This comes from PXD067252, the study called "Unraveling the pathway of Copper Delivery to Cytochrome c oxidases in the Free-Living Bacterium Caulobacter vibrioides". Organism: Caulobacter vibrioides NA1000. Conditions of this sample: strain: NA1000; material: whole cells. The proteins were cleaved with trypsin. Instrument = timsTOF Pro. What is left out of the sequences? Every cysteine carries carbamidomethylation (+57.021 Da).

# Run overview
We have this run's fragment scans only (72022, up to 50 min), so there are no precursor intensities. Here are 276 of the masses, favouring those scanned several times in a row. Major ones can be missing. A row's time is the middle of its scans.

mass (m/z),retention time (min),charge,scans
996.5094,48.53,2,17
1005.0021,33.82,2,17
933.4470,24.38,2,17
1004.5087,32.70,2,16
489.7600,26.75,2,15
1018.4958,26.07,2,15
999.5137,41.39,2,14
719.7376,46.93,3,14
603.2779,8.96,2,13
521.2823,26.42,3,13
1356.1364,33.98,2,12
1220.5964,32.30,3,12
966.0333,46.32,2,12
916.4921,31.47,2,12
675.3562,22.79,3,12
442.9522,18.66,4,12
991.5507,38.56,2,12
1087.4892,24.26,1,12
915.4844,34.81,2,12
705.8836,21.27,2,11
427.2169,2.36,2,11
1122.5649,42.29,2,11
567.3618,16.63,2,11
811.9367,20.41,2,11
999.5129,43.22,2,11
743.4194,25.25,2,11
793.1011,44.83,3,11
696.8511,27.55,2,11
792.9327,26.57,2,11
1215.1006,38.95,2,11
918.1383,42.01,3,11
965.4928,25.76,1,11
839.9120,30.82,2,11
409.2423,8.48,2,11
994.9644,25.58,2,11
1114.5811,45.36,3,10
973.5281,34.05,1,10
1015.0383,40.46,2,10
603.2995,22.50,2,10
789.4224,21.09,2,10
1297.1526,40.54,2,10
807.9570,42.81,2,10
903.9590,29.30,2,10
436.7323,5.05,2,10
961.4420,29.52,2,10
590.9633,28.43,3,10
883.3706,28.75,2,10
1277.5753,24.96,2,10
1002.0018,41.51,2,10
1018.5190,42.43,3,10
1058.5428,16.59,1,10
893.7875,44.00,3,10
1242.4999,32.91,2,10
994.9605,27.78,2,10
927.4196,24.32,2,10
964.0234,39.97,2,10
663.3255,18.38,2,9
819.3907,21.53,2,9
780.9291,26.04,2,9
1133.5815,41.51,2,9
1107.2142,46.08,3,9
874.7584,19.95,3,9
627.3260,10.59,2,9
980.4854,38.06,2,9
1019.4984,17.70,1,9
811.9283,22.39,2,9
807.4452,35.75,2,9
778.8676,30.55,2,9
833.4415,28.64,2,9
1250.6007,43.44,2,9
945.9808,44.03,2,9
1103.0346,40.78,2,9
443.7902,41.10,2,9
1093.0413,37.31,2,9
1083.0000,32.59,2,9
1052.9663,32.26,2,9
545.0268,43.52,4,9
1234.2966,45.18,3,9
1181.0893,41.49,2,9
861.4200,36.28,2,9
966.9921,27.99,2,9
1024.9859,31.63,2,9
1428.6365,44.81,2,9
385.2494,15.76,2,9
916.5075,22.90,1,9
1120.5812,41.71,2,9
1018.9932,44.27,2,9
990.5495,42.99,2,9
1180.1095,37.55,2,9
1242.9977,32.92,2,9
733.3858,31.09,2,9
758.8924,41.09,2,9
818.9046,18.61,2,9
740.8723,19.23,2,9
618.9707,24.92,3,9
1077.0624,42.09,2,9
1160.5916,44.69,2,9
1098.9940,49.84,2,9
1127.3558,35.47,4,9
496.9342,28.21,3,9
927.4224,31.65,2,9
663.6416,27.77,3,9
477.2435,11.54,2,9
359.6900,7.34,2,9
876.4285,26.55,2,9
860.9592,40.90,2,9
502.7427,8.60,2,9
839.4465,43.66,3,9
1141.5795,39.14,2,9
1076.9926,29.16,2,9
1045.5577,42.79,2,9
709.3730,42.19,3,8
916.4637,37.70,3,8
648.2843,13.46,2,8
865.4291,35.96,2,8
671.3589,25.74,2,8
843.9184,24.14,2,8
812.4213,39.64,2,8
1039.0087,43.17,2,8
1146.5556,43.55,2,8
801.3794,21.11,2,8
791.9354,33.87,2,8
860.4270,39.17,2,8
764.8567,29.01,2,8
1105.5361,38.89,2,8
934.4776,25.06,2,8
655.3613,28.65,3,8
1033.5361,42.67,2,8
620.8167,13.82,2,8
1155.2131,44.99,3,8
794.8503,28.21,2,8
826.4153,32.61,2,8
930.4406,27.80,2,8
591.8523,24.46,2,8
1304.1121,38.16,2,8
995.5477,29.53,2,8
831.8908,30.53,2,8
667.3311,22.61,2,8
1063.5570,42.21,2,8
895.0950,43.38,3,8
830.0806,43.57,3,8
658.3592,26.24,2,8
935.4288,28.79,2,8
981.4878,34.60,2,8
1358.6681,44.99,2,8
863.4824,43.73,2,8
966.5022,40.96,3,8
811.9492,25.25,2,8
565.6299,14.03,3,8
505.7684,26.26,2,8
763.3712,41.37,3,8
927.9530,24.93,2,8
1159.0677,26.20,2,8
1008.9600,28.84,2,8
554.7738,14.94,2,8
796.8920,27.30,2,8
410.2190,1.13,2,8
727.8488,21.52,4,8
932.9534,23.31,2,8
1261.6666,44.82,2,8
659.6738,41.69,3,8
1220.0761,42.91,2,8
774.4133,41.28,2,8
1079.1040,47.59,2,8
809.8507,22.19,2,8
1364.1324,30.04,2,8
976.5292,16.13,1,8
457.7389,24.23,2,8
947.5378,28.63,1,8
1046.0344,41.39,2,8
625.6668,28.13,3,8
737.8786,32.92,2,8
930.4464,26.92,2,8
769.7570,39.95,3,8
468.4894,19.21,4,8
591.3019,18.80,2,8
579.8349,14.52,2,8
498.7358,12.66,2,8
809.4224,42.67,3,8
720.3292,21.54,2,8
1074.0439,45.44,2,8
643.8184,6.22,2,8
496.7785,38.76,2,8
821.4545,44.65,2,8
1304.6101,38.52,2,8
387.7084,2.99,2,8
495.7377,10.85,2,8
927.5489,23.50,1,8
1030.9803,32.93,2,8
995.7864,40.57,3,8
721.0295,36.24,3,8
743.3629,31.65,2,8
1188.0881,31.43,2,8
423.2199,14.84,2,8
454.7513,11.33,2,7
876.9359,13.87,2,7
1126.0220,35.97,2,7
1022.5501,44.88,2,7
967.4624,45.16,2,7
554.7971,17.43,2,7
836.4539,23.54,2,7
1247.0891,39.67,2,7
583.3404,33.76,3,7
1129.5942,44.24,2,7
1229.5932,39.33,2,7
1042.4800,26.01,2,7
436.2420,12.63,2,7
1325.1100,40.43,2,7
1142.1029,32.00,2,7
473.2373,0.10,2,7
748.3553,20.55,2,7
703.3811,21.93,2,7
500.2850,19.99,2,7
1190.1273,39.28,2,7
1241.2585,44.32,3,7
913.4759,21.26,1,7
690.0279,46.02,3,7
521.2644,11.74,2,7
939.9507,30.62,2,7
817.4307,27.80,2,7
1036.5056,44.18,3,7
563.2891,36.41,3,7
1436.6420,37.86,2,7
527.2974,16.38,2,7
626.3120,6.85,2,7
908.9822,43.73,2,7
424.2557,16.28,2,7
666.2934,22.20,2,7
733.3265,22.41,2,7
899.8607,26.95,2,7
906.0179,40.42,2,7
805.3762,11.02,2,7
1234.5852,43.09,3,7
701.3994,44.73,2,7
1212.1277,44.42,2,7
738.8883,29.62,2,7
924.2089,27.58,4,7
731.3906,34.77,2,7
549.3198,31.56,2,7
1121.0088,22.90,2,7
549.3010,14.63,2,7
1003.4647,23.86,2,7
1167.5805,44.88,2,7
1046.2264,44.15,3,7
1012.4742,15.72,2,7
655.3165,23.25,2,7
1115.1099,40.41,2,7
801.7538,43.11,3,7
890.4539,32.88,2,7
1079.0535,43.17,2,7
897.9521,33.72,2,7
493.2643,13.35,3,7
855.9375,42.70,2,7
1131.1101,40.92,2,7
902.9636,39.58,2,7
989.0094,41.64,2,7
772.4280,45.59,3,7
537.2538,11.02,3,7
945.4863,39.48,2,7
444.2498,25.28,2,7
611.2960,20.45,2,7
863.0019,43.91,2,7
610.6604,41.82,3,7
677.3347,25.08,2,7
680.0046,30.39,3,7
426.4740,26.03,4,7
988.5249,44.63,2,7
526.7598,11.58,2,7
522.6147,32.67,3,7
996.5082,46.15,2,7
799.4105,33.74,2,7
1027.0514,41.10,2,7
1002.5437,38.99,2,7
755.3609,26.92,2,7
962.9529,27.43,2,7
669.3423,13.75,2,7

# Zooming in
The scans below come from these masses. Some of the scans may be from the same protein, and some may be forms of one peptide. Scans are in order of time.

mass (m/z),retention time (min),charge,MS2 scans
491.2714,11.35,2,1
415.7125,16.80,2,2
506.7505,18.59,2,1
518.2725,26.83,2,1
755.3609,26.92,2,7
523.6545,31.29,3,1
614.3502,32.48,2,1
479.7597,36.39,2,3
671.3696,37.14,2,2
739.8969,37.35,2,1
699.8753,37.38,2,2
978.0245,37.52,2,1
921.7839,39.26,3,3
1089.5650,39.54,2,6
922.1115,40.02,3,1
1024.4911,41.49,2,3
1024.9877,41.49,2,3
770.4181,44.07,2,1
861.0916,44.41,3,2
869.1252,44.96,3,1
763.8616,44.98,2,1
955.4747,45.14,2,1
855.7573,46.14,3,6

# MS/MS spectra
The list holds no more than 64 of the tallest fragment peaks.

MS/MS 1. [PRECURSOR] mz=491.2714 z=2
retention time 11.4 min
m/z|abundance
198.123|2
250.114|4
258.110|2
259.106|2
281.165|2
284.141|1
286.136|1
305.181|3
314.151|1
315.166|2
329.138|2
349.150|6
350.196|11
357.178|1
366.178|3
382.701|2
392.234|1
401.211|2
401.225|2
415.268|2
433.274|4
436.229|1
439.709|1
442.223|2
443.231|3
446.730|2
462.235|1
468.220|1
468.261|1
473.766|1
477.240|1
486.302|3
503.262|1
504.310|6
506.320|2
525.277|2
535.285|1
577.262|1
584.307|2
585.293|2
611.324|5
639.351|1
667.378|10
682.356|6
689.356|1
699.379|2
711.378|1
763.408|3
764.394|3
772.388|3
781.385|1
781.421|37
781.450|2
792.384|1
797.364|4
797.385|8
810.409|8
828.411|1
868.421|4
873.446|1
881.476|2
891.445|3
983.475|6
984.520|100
Potential peptides: {"TVNYAKGTK": 0.99}
From: TonB-dependent outer membrane receptor ChvT (chvT, A0A0H3CCA6)
Annotated peaks:
m/z 305.18: y3
m/z 315.17: b3
m/z 349.15: int. NYA
m/z 382.70: y7-NH3^2+
m/z 415.27: y4-H2O
m/z 433.27: y4
m/z 486.30: y5-H2O
m/z 504.31: y5
m/z 667.38: y6
m/z 763.41: y7-H2O
m/z 764.39: y7-NH3
m/z 781.42: y7

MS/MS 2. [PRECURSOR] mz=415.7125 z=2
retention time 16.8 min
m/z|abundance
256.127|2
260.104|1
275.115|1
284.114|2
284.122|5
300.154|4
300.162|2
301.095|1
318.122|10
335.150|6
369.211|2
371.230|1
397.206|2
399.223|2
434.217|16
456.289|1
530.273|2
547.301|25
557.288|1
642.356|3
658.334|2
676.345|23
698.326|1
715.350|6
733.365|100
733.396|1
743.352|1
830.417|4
Potential peptides: {"PGEIVCR": 0.99}
From: TonB-dependent outer membrane receptor ChvT (chvT, A0A0H3CCA6)
Annotated peaks:
m/z 256.13: a3
m/z 260.10: int. VC
m/z 284.12: b3
m/z 300.15: int. GEI
m/z 318.12: y2-NH3
m/z 335.15: y2
m/z 369.21: a4
m/z 397.21: b4
m/z 399.22: int. GEIV
m/z 434.22: y3
m/z 530.27: y4-NH3
m/z 547.30: y4
m/z 658.33: y5-H2O
m/z 676.35: y5
m/z 715.35: y6-H2O
m/z 733.37: y6
m/z 830.42: p

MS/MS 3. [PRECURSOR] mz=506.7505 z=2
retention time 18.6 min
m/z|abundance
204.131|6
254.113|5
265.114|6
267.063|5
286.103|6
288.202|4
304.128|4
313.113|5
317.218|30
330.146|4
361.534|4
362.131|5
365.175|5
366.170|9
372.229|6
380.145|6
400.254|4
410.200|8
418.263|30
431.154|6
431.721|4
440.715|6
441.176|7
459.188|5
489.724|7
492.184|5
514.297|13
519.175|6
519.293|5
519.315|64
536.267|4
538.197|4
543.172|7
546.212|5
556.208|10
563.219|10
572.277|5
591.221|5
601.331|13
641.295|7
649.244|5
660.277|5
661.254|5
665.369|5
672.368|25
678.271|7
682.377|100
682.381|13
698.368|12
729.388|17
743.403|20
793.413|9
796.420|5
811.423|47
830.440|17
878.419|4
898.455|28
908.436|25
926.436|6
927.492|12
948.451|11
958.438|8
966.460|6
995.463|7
Potential peptides: {"NSEYTTIGK": 0.99}
From: TonB-dependent outer membrane receptor ChvT (chvT, A0A0H3CCA6)
Annotated peaks:
m/z 204.13: y2
m/z 313.11: b3-H2O
m/z 317.22: y3
m/z 380.15: int. SEY
m/z 400.25: y4-H2O
m/z 418.26: y4
m/z 519.32: y5
m/z 678.27: b6-H2O
m/z 682.38: y6
m/z 793.41: y7-H2O
m/z 811.42: y7
m/z 898.46: y8

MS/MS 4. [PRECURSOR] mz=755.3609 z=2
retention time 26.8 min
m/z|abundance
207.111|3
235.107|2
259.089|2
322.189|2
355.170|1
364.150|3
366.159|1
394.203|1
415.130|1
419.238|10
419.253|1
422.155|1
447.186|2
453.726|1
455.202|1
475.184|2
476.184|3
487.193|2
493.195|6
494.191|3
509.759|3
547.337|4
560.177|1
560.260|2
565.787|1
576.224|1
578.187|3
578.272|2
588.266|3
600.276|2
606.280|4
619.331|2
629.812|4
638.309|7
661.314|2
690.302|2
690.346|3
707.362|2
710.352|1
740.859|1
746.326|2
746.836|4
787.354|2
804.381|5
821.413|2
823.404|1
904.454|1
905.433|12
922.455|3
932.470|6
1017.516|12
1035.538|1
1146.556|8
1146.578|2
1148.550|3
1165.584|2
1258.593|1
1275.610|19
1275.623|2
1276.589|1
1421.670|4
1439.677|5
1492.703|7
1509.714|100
Potential peptides: {"AYEEIT(-h2o)NCKPFR": 0.45, "AYEE(-h2o)ITNCKPFR": 0.15}
The doubt is over which residue is modified.
From: TonB-dependent outer membrane receptor ChvT (chvT, A0A0H3CCA6), if the peptide is right
Annotated peaks, taking the likeliest candidate:
m/z 207.11: a2
m/z 235.11: b2
m/z 322.19: y2
m/z 364.15: b3
m/z 419.24: y3
m/z 422.16: int. YEE
m/z 475.18: b4-H2O
m/z 493.20: b4
m/z 547.34: y4
m/z 588.27: b5-H2O
m/z 606.28: b5
m/z 638.31: y10^2+
m/z 690.35: y5-NH3
m/z 707.36: y5
m/z 746.84: p-NH3^2+
m/z 804.38: y6-NH3
m/z 821.41: y6
m/z 904.45: y7
m/z 1017.52: y8
m/z 1146.58: y9
m/z 1258.59: y10-NH3
m/z 1275.61: y10
m/z 1421.67: y11-NH3
m/z 1509.71: p

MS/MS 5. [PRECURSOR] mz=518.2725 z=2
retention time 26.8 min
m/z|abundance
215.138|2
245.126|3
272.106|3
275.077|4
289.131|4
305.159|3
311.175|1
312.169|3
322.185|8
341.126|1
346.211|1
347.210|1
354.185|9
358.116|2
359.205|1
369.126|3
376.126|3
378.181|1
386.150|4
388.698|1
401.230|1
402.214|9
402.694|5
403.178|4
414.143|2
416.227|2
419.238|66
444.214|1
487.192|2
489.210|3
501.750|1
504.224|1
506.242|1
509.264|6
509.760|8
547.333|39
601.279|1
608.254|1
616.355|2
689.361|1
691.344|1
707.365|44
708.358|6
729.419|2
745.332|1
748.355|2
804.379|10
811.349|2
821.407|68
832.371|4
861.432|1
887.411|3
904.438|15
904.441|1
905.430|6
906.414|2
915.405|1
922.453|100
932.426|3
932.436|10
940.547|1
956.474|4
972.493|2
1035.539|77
Potential peptides: {"ITNCKPFR": 0.99}
From: TonB-dependent outer membrane receptor ChvT (chvT, A0A0H3CCA6)
Annotated peaks:
m/z 215.14: b2
m/z 245.13: int. PF
m/z 289.13: int. CK
m/z 305.16: y2-NH3
m/z 322.19: y2
m/z 354.19: y5^2+
m/z 358.12: int. TNC-H2O
m/z 376.13: int. TNC
m/z 401.23: y3-H2O
m/z 402.21: y3-NH3
m/z 402.69: y6-NH3^2+
m/z 419.24: y3
m/z 489.21: b4
m/z 504.22: int. TNCK
m/z 509.26: p-H2O^2+
m/z 509.76: p-NH3^2+
m/z 547.33: y4
m/z 707.37: y5
m/z 804.38: y6-NH3
m/z 821.41: y6
m/z 861.43: b7
m/z 904.44: y7-H2O
m/z 905.43: y7-NH3
m/z 922.45: y7
m/z 1035.54: p

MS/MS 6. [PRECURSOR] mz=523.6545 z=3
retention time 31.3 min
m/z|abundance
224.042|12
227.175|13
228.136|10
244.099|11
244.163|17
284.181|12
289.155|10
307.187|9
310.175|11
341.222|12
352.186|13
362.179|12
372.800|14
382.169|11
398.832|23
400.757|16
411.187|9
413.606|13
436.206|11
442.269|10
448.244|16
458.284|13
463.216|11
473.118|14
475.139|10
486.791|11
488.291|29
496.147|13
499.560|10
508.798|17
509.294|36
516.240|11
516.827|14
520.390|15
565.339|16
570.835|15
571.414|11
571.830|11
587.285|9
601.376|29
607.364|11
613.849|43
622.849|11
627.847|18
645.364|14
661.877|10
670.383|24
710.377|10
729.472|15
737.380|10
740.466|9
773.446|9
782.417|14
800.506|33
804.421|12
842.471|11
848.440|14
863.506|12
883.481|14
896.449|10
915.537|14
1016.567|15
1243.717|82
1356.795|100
Potential peptides: {"VLINLTDAKIKANR": 0.99}
From: TonB-dependent outer membrane receptor ChvT (chvT, A0A0H3CCA6)
Annotated peaks:
m/z 227.18: int. LI
m/z 228.14: int. IN
m/z 400.76: y7^2+
m/z 442.27: int. INLT
m/z 488.29: y4
m/z 508.80: y9^2+
m/z 565.34: y10^2+
m/z 601.38: y5
m/z 613.85: y11-NH3^2+
m/z 670.38: y12-NH3^2+
m/z 729.47: y6
m/z 800.51: y7
m/z 915.54: y8
m/z 1016.57: y9
m/z 1243.72: y11
m/z 1356.80: y12

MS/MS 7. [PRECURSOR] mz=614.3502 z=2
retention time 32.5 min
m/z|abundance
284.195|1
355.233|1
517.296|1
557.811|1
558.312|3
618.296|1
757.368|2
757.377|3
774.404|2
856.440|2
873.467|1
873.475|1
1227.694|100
Potential peptides: {"IGLAVGAEWRR": 0.90}
From: TonB-dependent outer membrane receptor ChvT (chvT, A0A0H3CCA6)
Annotated peaks:
m/z 284.20: b3
m/z 355.23: b4
m/z 517.30: y3
m/z 557.81: y10^2+
m/z 757.38: y6-NH3
m/z 774.40: y6
m/z 856.44: y7-NH3
m/z 873.47: y7
m/z 1227.69: p

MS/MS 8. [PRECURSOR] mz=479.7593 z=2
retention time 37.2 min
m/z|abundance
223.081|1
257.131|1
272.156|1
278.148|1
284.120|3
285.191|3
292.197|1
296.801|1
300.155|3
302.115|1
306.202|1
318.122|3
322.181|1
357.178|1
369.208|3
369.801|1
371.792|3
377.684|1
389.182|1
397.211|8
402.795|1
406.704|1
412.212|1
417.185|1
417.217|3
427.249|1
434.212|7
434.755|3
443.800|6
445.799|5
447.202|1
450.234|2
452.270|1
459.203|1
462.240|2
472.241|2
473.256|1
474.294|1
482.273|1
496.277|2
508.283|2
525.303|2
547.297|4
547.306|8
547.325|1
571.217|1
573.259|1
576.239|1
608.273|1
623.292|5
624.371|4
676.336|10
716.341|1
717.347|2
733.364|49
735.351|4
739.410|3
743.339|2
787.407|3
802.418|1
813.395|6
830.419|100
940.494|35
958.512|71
Relative to scan 2, this peptide measures about 128.09 Da heavier. Recurring here: scan 2's y3, y4, y5 and y6. Shifted by that mass: that scan's b3 to 412.21 (b4 here), b4 to 525.30 (b5 here).
Potential peptides: {"KPGEIVCR": 0.99}
From: TonB-dependent outer membrane receptor ChvT (chvT, A0A0H3CCA6)
Annotated peaks:
m/z 300.16: int. GEI
m/z 318.12: y2-NH3
m/z 406.70: y7-H2O^2+
m/z 412.21: b4
m/z 417.19: y3-NH3
m/z 434.21: y3
m/z 496.28: int. PGEIV
m/z 508.28: b5-NH3
m/z 525.30: b5
m/z 547.31: y4
m/z 624.37: b6
m/z 676.34: y5
m/z 716.34: y6-NH3
m/z 733.36: y6
m/z 813.40: y7-NH3
m/z 830.42: y7
m/z 958.51: p

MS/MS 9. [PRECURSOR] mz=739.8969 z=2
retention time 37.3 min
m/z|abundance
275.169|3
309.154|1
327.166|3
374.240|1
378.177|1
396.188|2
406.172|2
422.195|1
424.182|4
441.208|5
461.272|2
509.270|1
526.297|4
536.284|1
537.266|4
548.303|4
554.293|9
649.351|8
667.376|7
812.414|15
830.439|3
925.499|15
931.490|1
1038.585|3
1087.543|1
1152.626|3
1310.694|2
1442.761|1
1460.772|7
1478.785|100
Potential peptides: {"PAGTNIIYTSSVAGK": 0.99}
From: TonB-dependent outer membrane receptor ChvT (chvT, A0A0H3CCA6)
Annotated peaks:
m/z 275.17: y3
m/z 309.15: b4-H2O
m/z 327.17: b4
m/z 374.24: y4
m/z 424.18: b5-NH3
m/z 441.21: b5
m/z 461.27: y5
m/z 526.30: a6
m/z 536.28: b6-H2O
m/z 537.27: b6-NH3
m/z 548.30: y6
m/z 554.29: b6
m/z 649.35: y7
m/z 667.38: b7
m/z 812.41: y8
m/z 830.44: b8
m/z 925.50: y9
m/z 931.49: b9
m/z 1038.59: y10
m/z 1087.54: b11-H2O
m/z 1152.63: y11
m/z 1310.69: y13
m/z 1478.79: p

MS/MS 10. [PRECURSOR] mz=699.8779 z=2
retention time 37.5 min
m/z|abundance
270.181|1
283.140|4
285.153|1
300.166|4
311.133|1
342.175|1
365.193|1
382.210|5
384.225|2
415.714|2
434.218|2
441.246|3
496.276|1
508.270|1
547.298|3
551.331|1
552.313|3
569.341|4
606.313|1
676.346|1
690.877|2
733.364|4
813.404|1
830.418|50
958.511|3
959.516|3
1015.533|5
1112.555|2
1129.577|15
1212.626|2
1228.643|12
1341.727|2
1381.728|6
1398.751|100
Relative to scan 8, the neutral mass is about 440.24 Da heavier. Shared peaks include scan 8's y3, y4, y5, y6 and y7.
Potential peptides: {"GIVNGKPGEIVCR": 0.99}
From: TonB-dependent outer membrane receptor ChvT (chvT, A0A0H3CCA6)
Annotated peaks:
m/z 270.18: b3
m/z 300.17: int. NGK
m/z 384.23: b4
m/z 415.71: y7^2+
m/z 434.22: y3
m/z 441.25: b5
m/z 496.28: int. PGEIV
m/z 508.27: y9^2+
m/z 547.30: y4
m/z 551.33: b6-H2O
m/z 552.31: b6-NH3
m/z 569.34: b6
m/z 606.31: y11-NH3^2+
m/z 676.35: y5
m/z 690.88: p-H2O^2+
m/z 733.36: y6
m/z 830.42: y7
m/z 958.51: y8
m/z 959.52: y8 iso1
m/z 1015.53: y9
m/z 1112.56: y10-NH3
m/z 1129.58: y10
m/z 1228.64: y11
m/z 1341.73: y12
m/z 1398.75: p

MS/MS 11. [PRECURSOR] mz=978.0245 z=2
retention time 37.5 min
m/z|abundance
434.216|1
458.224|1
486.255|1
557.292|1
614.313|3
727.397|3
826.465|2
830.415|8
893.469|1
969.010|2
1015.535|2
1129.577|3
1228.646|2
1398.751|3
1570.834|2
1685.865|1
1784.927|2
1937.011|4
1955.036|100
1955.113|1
Relative to scan 10, this peptide measures about 556.29 Da heavier. Shared peaks include scan 10's y3, y7, y9, y10 and y11. Shifted by that mass: that scan's b3 to 826.47 (b9 here).
Potential peptides: {"AVVDTAGIVNGKPGEIVCR": 0.99}
From: TonB-dependent outer membrane receptor ChvT (chvT, A0A0H3CCA6)
Annotated peaks:
m/z 434.22: y3
m/z 486.26: b5
m/z 557.29: b6
m/z 614.31: b7
m/z 727.40: b8
m/z 826.47: b9
m/z 830.42: y7
m/z 969.01: p-H2O^2+
m/z 1015.54: y9
m/z 1129.58: y10
m/z 1228.65: y11
m/z 1398.75: y13
m/z 1570.83: y15
m/z 1685.87: y16
m/z 1784.93: y17
m/z 1955.04: p

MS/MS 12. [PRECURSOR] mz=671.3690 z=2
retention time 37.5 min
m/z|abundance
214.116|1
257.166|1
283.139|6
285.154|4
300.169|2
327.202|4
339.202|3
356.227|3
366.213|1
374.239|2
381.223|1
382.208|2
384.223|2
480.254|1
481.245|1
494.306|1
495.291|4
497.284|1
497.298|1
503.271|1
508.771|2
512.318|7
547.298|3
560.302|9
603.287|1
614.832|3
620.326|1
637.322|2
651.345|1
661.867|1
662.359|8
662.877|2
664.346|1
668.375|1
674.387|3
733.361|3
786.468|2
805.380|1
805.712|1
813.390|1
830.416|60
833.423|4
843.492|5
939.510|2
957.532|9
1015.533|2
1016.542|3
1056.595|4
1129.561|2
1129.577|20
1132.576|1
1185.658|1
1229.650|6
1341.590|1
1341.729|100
Against scan 10, the neutral mass is about 57.02 Da lighter. The peaks in common include that scan's y4, y6, y7, y9 and y10. Moved by the same mass: scan 10's b4 to 327.20 (b3 here), b5 to 384.22 (b4 here), b6 to 512.32 (b5 here).
Potential peptides: {"IVNGKPGEIVCR": 0.99}
From: TonB-dependent outer membrane receptor ChvT (chvT, A0A0H3CCA6)
Annotated peaks:
m/z 300.17: int. NGK
m/z 327.20: b3
m/z 356.23: a4
m/z 366.21: b4-H2O
m/z 384.22: b4
m/z 494.31: b5-H2O
m/z 495.29: b5-NH3
m/z 512.32: b5
m/z 547.30: y4
m/z 662.36: p-H2O^2+
m/z 733.36: y6
m/z 813.39: y7-NH3
m/z 830.42: y7
m/z 1015.53: y9
m/z 1129.58: y10
m/z 1341.73: p

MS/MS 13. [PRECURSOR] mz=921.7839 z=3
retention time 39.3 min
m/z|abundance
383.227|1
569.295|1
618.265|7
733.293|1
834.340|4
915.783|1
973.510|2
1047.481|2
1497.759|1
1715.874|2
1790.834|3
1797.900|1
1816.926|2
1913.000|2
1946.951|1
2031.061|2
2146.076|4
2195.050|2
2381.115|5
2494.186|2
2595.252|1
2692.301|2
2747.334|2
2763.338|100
Potential peptides: {"APTLGETFRPPTQTFATITDPCDAR": 0.99}
From: TonB-dependent outer membrane receptor ChvT (chvT, A0A0H3CCA6)
Annotated peaks:
m/z 383.23: b4
m/z 569.30: b6
m/z 618.27: y5
m/z 733.29: y6
m/z 834.34: y7
m/z 915.78: p-H2O^3+
m/z 973.51: b9
m/z 1497.76: b14
m/z 1715.87: b16
m/z 1790.83: y16
m/z 1816.93: b17
m/z 1946.95: y17
m/z 2031.06: b19
m/z 2146.08: b20
m/z 2195.05: y19
m/z 2381.12: y21
m/z 2494.19: y22
m/z 2595.25: y23
m/z 2692.30: y24
m/z 2763.34: p

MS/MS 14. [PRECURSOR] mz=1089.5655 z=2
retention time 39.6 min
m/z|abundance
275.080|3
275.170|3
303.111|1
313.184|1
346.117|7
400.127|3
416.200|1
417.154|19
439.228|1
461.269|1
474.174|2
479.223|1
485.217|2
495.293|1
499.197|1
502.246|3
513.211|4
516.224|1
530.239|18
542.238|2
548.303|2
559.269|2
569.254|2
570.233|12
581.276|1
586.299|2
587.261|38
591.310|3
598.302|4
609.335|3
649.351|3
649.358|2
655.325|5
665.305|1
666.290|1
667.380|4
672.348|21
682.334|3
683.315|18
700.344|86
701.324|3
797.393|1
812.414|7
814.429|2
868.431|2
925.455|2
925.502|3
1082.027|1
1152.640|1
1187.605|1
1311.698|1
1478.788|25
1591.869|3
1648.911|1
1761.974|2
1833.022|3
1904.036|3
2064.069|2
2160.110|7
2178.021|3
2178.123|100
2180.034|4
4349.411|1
Relative to scan 9, this peptide measures about 699.34 Da heavier. Recurring here: that scan's y3, y5, y6, y7, y8, y9 and y11.
Potential peptides: {"NCAALGIPAGTNIIYTSSVAGK": 0.99}
From: TonB-dependent outer membrane receptor ChvT (chvT, A0A0H3CCA6)
Annotated peaks:
m/z 275.08: b2
m/z 275.17: y3
m/z 303.11: int. CAA
m/z 313.18: int. AALG
m/z 346.12: b3
m/z 400.13: b4-NH3
m/z 417.15: b4
m/z 461.27: y5
m/z 502.25: a5
m/z 513.21: b5-NH3
m/z 530.24: b5
m/z 548.30: y6
m/z 559.27: a6
m/z 569.25: b6-H2O
m/z 570.23: b6-NH3
m/z 587.26: b6
m/z 649.35: y7
m/z 672.35: a7
m/z 682.33: b7-H2O
m/z 683.32: b7-NH3
m/z 700.34: b7
m/z 797.39: b8
m/z 812.41: y8
m/z 868.43: b9
m/z 925.46: b10
m/z 925.50: y9
m/z 1152.64: y11
m/z 1478.79: y15
m/z 1591.87: y16
m/z 1648.91: y17
m/z 1761.97: y18
m/z 1833.02: y19
m/z 1904.04: y20
m/z 2064.07: y21
m/z 2178.12: p

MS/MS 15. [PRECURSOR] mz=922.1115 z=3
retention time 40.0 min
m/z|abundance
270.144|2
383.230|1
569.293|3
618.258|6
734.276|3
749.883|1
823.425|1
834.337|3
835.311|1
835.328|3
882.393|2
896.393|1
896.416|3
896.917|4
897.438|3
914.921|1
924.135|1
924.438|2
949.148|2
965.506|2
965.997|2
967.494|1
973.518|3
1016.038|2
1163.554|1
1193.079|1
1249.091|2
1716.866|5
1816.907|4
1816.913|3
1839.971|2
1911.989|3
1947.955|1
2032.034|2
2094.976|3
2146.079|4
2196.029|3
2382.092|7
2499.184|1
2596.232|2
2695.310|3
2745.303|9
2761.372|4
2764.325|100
Compared with scan 13, this peptide measures about 0.98 Da heavier. The peaks in common include that scan's b4, b6, b9, y5 and y7. Moved by the same mass: scan 13's b16 to 1716.87, b19 to 2032.03, y17 to 1947.96, y19 to 2196.03, y21 to 2382.09.
Potential peptides: {"APTLGETFRPPTQ(deam)TFATITDPCDAR": 0.80, "APTLGETFRPPTQTFATITDPCDAR(cit)": 0.10}
The doubt is over which residue is modified.
From: TonB-dependent outer membrane receptor ChvT (chvT, A0A0H3CCA6)
Annotated peaks, taking the likeliest candidate:
m/z 270.14: b3
m/z 383.23: b4
m/z 569.29: b6
m/z 618.26: y5
m/z 749.88: b14^2+
m/z 823.43: b15^2+
m/z 834.34: y7
m/z 896.42: y16^2+
m/z 896.92: y16^2+ iso1
m/z 966.00: b18^2+
m/z 973.52: b9
m/z 1716.87: b16
m/z 1947.96: y17
m/z 2032.03: b19
m/z 2094.98: y18
m/z 2196.03: y19
m/z 2382.09: y21
m/z 2596.23: y23
m/z 2764.33: p

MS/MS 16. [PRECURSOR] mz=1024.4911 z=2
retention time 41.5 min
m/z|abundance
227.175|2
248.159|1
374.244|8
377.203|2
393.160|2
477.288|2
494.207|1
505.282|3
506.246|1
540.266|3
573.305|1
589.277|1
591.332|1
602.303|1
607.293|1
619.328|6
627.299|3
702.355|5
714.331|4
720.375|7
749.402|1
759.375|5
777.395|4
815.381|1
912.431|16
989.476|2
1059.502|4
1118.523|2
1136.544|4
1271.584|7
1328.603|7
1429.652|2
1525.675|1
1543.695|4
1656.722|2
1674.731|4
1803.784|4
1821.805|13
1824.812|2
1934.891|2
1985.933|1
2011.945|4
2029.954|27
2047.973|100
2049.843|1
Potential peptides: {"ILFMNTGPDFPTSSYETK": 0.99}
From: TonB-dependent outer membrane receptor ChvT (chvT, A0A0H3CCA6)
Annotated peaks:
m/z 227.18: b2
m/z 248.16: y2
m/z 374.24: b3
m/z 377.20: y3
m/z 393.16: int. FMN
m/z 477.29: a4
m/z 494.21: int. FMNT
m/z 505.28: b4
m/z 506.25: int. LFMN
m/z 540.27: y4
m/z 591.33: a5
m/z 602.30: b5-NH3
m/z 619.33: b5
m/z 627.30: y5
m/z 714.33: y6
m/z 720.38: b6
m/z 749.40: a7
m/z 777.40: b7
m/z 815.38: y7
m/z 912.43: y8
m/z 989.48: b9
m/z 1059.50: y9
m/z 1136.54: b10
m/z 1271.58: y11
m/z 1328.60: y12
m/z 1429.65: y13
m/z 1525.68: y14-H2O
m/z 1543.70: y14
m/z 1656.72: y15-H2O
m/z 1674.73: y15
m/z 1803.78: y16-H2O
m/z 1821.81: y16
m/z 1934.89: y17
m/z 2047.97: p

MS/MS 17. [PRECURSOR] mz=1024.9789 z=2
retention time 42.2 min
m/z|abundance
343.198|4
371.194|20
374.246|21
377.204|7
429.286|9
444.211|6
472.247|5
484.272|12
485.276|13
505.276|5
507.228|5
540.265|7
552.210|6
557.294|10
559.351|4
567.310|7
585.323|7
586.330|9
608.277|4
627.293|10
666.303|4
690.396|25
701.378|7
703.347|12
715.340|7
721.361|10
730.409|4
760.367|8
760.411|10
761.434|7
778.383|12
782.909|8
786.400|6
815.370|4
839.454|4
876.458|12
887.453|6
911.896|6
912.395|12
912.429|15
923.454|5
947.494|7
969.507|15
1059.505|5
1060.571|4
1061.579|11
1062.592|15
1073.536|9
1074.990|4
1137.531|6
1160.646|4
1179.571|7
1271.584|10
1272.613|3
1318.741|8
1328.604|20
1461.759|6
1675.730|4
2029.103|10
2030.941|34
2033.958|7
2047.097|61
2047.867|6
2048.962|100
Compared with scan 16, the neutral mass is about 0.98 Da heavier. Recurring here: that scan's y3, y4, y5, y7, y8, y9, y11 and y12. Shifted by that mass: that scan's b6 to 721.36, b7 to 778.38, b10 to 1137.53, y15 to 1675.73.
Potential peptides: {"ILFMN(deam)TGPDFPTSSYETK": 0.95}
From: TonB-dependent outer membrane receptor ChvT (chvT, A0A0H3CCA6)
Annotated peaks:
m/z 374.25: b3
m/z 377.20: y3
m/z 507.23: int. LFMN(deam)
m/z 540.27: y4
m/z 627.29: y5
m/z 703.35: b6-H2O
m/z 715.34: y13^2+
m/z 721.36: b6
m/z 760.37: b7-H2O
m/z 778.38: b7
m/z 815.37: y7
m/z 911.90: y16^2+
m/z 912.40: y16^2+ iso1
m/z 912.43: y8
m/z 1059.51: y9
m/z 1137.53: b10
m/z 1271.58: y11
m/z 1328.60: y12
m/z 1675.73: y15
m/z 2048.96: p

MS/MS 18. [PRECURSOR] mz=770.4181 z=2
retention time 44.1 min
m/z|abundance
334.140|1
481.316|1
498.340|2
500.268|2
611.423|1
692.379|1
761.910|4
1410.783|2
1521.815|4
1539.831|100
Potential peptides: {"EYFGEFRLPLLR": 0.90}
From: TonB-dependent outer membrane receptor ChvT (chvT, A0A0H3CCA6)
Annotated peaks:
m/z 481.32: y4-NH3
m/z 498.34: y4
m/z 611.42: y5
m/z 761.91: p-NH3^2+
m/z 1410.78: y11
m/z 1539.83: p

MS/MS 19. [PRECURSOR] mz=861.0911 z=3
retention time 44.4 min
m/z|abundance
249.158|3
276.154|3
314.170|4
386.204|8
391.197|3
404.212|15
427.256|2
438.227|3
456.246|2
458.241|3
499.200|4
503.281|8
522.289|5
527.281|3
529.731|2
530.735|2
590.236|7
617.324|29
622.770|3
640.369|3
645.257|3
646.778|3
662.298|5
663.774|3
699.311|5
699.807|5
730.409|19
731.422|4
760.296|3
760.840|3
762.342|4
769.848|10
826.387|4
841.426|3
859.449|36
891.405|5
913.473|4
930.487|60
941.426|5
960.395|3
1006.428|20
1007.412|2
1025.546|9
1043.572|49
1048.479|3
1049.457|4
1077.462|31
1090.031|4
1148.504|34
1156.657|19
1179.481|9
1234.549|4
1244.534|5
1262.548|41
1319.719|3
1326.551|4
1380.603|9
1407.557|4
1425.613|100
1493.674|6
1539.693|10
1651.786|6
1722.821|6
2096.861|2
Potential peptides: {"VFGPGGM(ox)TQDAANYLLAEINVQEK": 0.99}
From: TonB-dependent outer membrane receptor ChvT (chvT, A0A0H3CCA6)
Annotated peaks:
m/z 276.15: y2
m/z 314.17: int. LAE
m/z 386.20: y3-H2O
m/z 391.20: int. NYL
m/z 404.21: y3
m/z 427.26: int. LLAE
m/z 456.25: int. EINV
m/z 458.24: b5
m/z 503.28: y4
m/z 522.29: y9^2+
m/z 617.32: y5
m/z 662.30: b7
m/z 730.41: y6
m/z 859.45: y7
m/z 891.41: b9
m/z 913.47: y8-NH3
m/z 930.49: y8
m/z 1006.43: b10
m/z 1043.57: y9
m/z 1077.46: b11
m/z 1148.50: b12
m/z 1156.66: y10
m/z 1234.55: a13
m/z 1244.53: b13-H2O
m/z 1262.55: b13
m/z 1319.72: y11
m/z 1425.61: b14
m/z 1651.79: b16
m/z 1722.82: b17

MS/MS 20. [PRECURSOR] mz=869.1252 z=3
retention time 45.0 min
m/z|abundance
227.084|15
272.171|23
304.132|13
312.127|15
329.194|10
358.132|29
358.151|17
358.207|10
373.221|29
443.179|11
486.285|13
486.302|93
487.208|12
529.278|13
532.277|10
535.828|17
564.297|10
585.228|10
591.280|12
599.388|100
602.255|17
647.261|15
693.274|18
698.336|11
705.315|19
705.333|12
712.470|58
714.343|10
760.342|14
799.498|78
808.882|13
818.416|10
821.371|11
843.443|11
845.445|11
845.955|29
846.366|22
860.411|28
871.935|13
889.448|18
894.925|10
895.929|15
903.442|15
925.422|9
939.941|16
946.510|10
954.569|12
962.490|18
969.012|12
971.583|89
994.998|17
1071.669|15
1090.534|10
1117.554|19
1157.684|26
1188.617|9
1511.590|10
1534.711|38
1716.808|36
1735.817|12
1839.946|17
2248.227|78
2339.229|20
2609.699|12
Potential peptides: {"N(deam)AGNPFLKPEESYSVTASLIITPR": 0.55, "NAGN(deam)PFLKPEESYSVTASLIITPR": 0.40}
The doubt is over which residue is modified.
From: TonB-dependent outer membrane receptor ChvT (chvT, A0A0H3CCA6)
Annotated peaks, taking the likeliest candidate:
m/z 272.17: y2
m/z 358.13: b4
m/z 373.22: y3
m/z 443.18: int. PEES
m/z 486.30: y4
m/z 535.83: y10^2+
m/z 585.23: b6-NH3
m/z 591.28: b11-NH3^2+
m/z 599.39: y5
m/z 602.26: b6
m/z 693.27: int. PEESYS
m/z 712.47: y6
m/z 799.50: y7
m/z 808.88: b15-H2O^2+
m/z 843.44: b8
m/z 894.93: b17-H2O^2+
m/z 954.57: y9-NH3
m/z 971.58: y9
m/z 995.00: b19-H2O^2+
m/z 1157.68: y11
m/z 1735.82: b16
m/z 2248.23: y20

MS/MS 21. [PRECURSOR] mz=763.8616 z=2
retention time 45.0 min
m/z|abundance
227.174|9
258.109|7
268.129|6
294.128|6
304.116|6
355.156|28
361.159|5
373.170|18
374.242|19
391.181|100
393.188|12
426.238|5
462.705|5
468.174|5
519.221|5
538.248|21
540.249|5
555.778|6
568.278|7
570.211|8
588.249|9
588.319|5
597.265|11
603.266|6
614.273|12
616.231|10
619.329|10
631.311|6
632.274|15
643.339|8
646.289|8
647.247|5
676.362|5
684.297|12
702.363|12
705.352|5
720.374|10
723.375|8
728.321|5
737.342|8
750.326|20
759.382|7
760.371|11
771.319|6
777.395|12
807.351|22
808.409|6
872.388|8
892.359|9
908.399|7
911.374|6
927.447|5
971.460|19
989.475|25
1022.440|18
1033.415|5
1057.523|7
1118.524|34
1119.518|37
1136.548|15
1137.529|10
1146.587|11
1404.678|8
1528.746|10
Compared with scan 16, the neutral mass is about 521.26 Da lighter. Shared peaks include that scan's b2, b3, b5, b6, b7, b9 and b10. Shifted by that mass: scan 16's y7 to 294.13 (y3 here), y8 to 391.18 (y4 here), y9 to 538.25 (y5 here), y11 to 750.33 (y7 here), y12 to 807.35 (y8 here).
Potential peptides: {"ILFMNTGPDFPTSS": 0.99}
From: TonB-dependent outer membrane receptor ChvT (chvT, A0A0H3CCA6)
Annotated peaks:
m/z 227.17: b2
m/z 294.13: y3
m/z 373.17: y4-H2O
m/z 374.24: b3
m/z 391.18: y4
m/z 538.25: y5
m/z 619.33: b5
m/z 702.36: b6-H2O
m/z 720.37: b6
m/z 750.33: y7
m/z 759.38: b7-H2O
m/z 760.37: b7-NH3
m/z 777.40: b7
m/z 807.35: y8
m/z 908.40: y9
m/z 971.46: b9-H2O
m/z 989.48: b9
m/z 1022.44: y10
m/z 1118.52: b10-H2O
m/z 1119.52: b10-NH3
m/z 1136.55: b10

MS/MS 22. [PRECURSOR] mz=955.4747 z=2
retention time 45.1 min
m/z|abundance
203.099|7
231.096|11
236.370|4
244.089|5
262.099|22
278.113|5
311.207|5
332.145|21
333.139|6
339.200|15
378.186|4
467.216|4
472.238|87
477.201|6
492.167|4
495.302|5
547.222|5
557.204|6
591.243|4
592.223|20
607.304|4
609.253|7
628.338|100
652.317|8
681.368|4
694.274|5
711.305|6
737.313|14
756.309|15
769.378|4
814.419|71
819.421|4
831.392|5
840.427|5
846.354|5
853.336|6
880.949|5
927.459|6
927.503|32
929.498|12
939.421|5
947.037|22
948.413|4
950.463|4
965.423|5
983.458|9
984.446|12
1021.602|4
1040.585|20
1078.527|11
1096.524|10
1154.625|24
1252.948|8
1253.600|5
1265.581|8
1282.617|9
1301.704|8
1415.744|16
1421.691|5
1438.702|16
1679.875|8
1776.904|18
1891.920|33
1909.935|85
Potential peptides: {"TETYNFNLLWRPIQD": 0.99}
From: TonB-dependent outer membrane receptor ChvT (chvT, A0A0H3CCA6)
Annotated peaks:
m/z 203.10: a2
m/z 231.10: b2
m/z 244.09: y2-H2O
m/z 262.10: y2
m/z 278.11: int. YN
m/z 332.15: b3
m/z 339.20: int. PIQ
m/z 472.24: y4
m/z 477.20: b4-H2O
m/z 495.30: int. RPIQ
m/z 591.24: b5-H2O
m/z 592.22: b5-NH3
m/z 609.25: b5
m/z 628.34: y5
m/z 756.31: b6
m/z 814.42: y6
m/z 840.43: y13^2+
m/z 853.34: b7-NH3
m/z 927.50: y7
m/z 965.42: b8-H2O
m/z 983.46: b8
m/z 1040.59: y8
m/z 1078.53: b9-H2O
m/z 1096.52: b9
m/z 1154.63: y9
m/z 1265.58: b10-NH3
m/z 1282.62: b10
m/z 1301.70: y10
m/z 1415.74: y11
m/z 1421.69: b11-NH3
m/z 1438.70: b11
m/z 1679.88: y13
m/z 1776.90: b14
m/z 1909.94: p

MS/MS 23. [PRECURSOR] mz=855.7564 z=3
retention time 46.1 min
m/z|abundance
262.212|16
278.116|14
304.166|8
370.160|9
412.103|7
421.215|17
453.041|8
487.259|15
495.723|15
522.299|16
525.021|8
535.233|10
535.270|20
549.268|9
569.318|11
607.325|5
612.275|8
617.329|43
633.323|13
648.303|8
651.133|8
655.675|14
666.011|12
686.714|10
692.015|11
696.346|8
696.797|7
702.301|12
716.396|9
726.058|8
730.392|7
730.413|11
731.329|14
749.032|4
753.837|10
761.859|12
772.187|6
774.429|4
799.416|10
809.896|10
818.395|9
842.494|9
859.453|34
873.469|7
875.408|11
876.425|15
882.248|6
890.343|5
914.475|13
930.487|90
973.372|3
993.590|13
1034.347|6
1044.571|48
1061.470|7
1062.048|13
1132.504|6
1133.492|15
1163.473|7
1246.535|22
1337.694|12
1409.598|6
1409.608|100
Against scan 19, the neutral mass is about 16.00 Da lighter. Shared peaks include that scan's y5, y6, y7, y8 and y9^2+. Shifted by that mass: that scan's b9 to 875.41, b11 to 1061.47, b12 to 1132.50, b13 to 1246.54, b14 to 1409.61.
Potential peptides: {"VFGPGGMTQDAANYLLAEINVQEK": 0.90}
From: TonB-dependent outer membrane receptor ChvT (chvT, A0A0H3CCA6)
Annotated peaks:
m/z 304.17: b3
m/z 522.30: y9^2+
m/z 617.33: y5
m/z 730.41: y6
m/z 859.45: y7
m/z 875.41: b9
m/z 930.49: y8
m/z 1061.47: b11
m/z 1132.50: b12
m/z 1246.54: b13
m/z 1409.61: b14

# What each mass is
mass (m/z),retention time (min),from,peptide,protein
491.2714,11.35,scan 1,TVNYAKGTK,chvT
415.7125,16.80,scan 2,PGEIVCR,chvT
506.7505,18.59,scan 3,NSEYTTIGK,chvT
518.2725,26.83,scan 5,ITNCKPFR,chvT
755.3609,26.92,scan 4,AYEEIT(-h2o)NCKPFR (only a guess),"chvT, if the peptide is right"
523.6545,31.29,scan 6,VLINLTDAKIKANR,chvT
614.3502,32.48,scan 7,IGLAVGAEWRR,chvT
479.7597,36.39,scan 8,KPGEIVCR,chvT
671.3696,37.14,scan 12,IVNGKPGEIVCR,chvT
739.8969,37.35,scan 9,PAGTNIIYTSSVAGK,chvT
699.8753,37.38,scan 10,GIVNGKPGEIVCR,chvT
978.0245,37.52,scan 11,AVVDTAGIVNGKPGEIVCR,chvT
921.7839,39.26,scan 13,APTLGETFRPPTQTFATITDPCDAR,chvT
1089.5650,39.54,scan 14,NCAALGIPAGTNIIYTSSVAGK,chvT
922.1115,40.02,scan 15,APTLGETFRPPTQ(deam)TFATITDPCDAR (site uncertain),chvT
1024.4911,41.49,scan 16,ILFMNTGPDFPTSSYETK,chvT
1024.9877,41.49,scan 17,ILFMN(deam)TGPDFPTSSYETK,chvT
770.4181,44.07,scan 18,EYFGEFRLPLLR,chvT
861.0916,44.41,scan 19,VFGPGGM(ox)TQDAANYLLAEINVQEK,chvT
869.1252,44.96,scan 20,N(deam)AGNPFLKPEESYSVTASLIITPR (site uncertain),chvT
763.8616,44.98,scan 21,ILFMNTGPDFPTSS,chvT
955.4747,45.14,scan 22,TETYNFNLLWRPIQD,chvT
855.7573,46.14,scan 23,VFGPGGMTQDAANYLLAEINVQEK,chvT

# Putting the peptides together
- Scans 1, 2, 3, 5, 6, 7, 8, 9, 10, 11, 12, 13, 14, 15, 16, 17, 18, 19, 20, 21, 22 and 23: 19 peptides of TonB-dependent outer membrane receptor ChvT (chvT, A0A0H3CCA6). These scans cover residues 542-560, 583-591, 596-627, 650-660, 676-705, 721-744, 757-795 and 798-843 of its 1093 residues. Scan 4 may belong here too.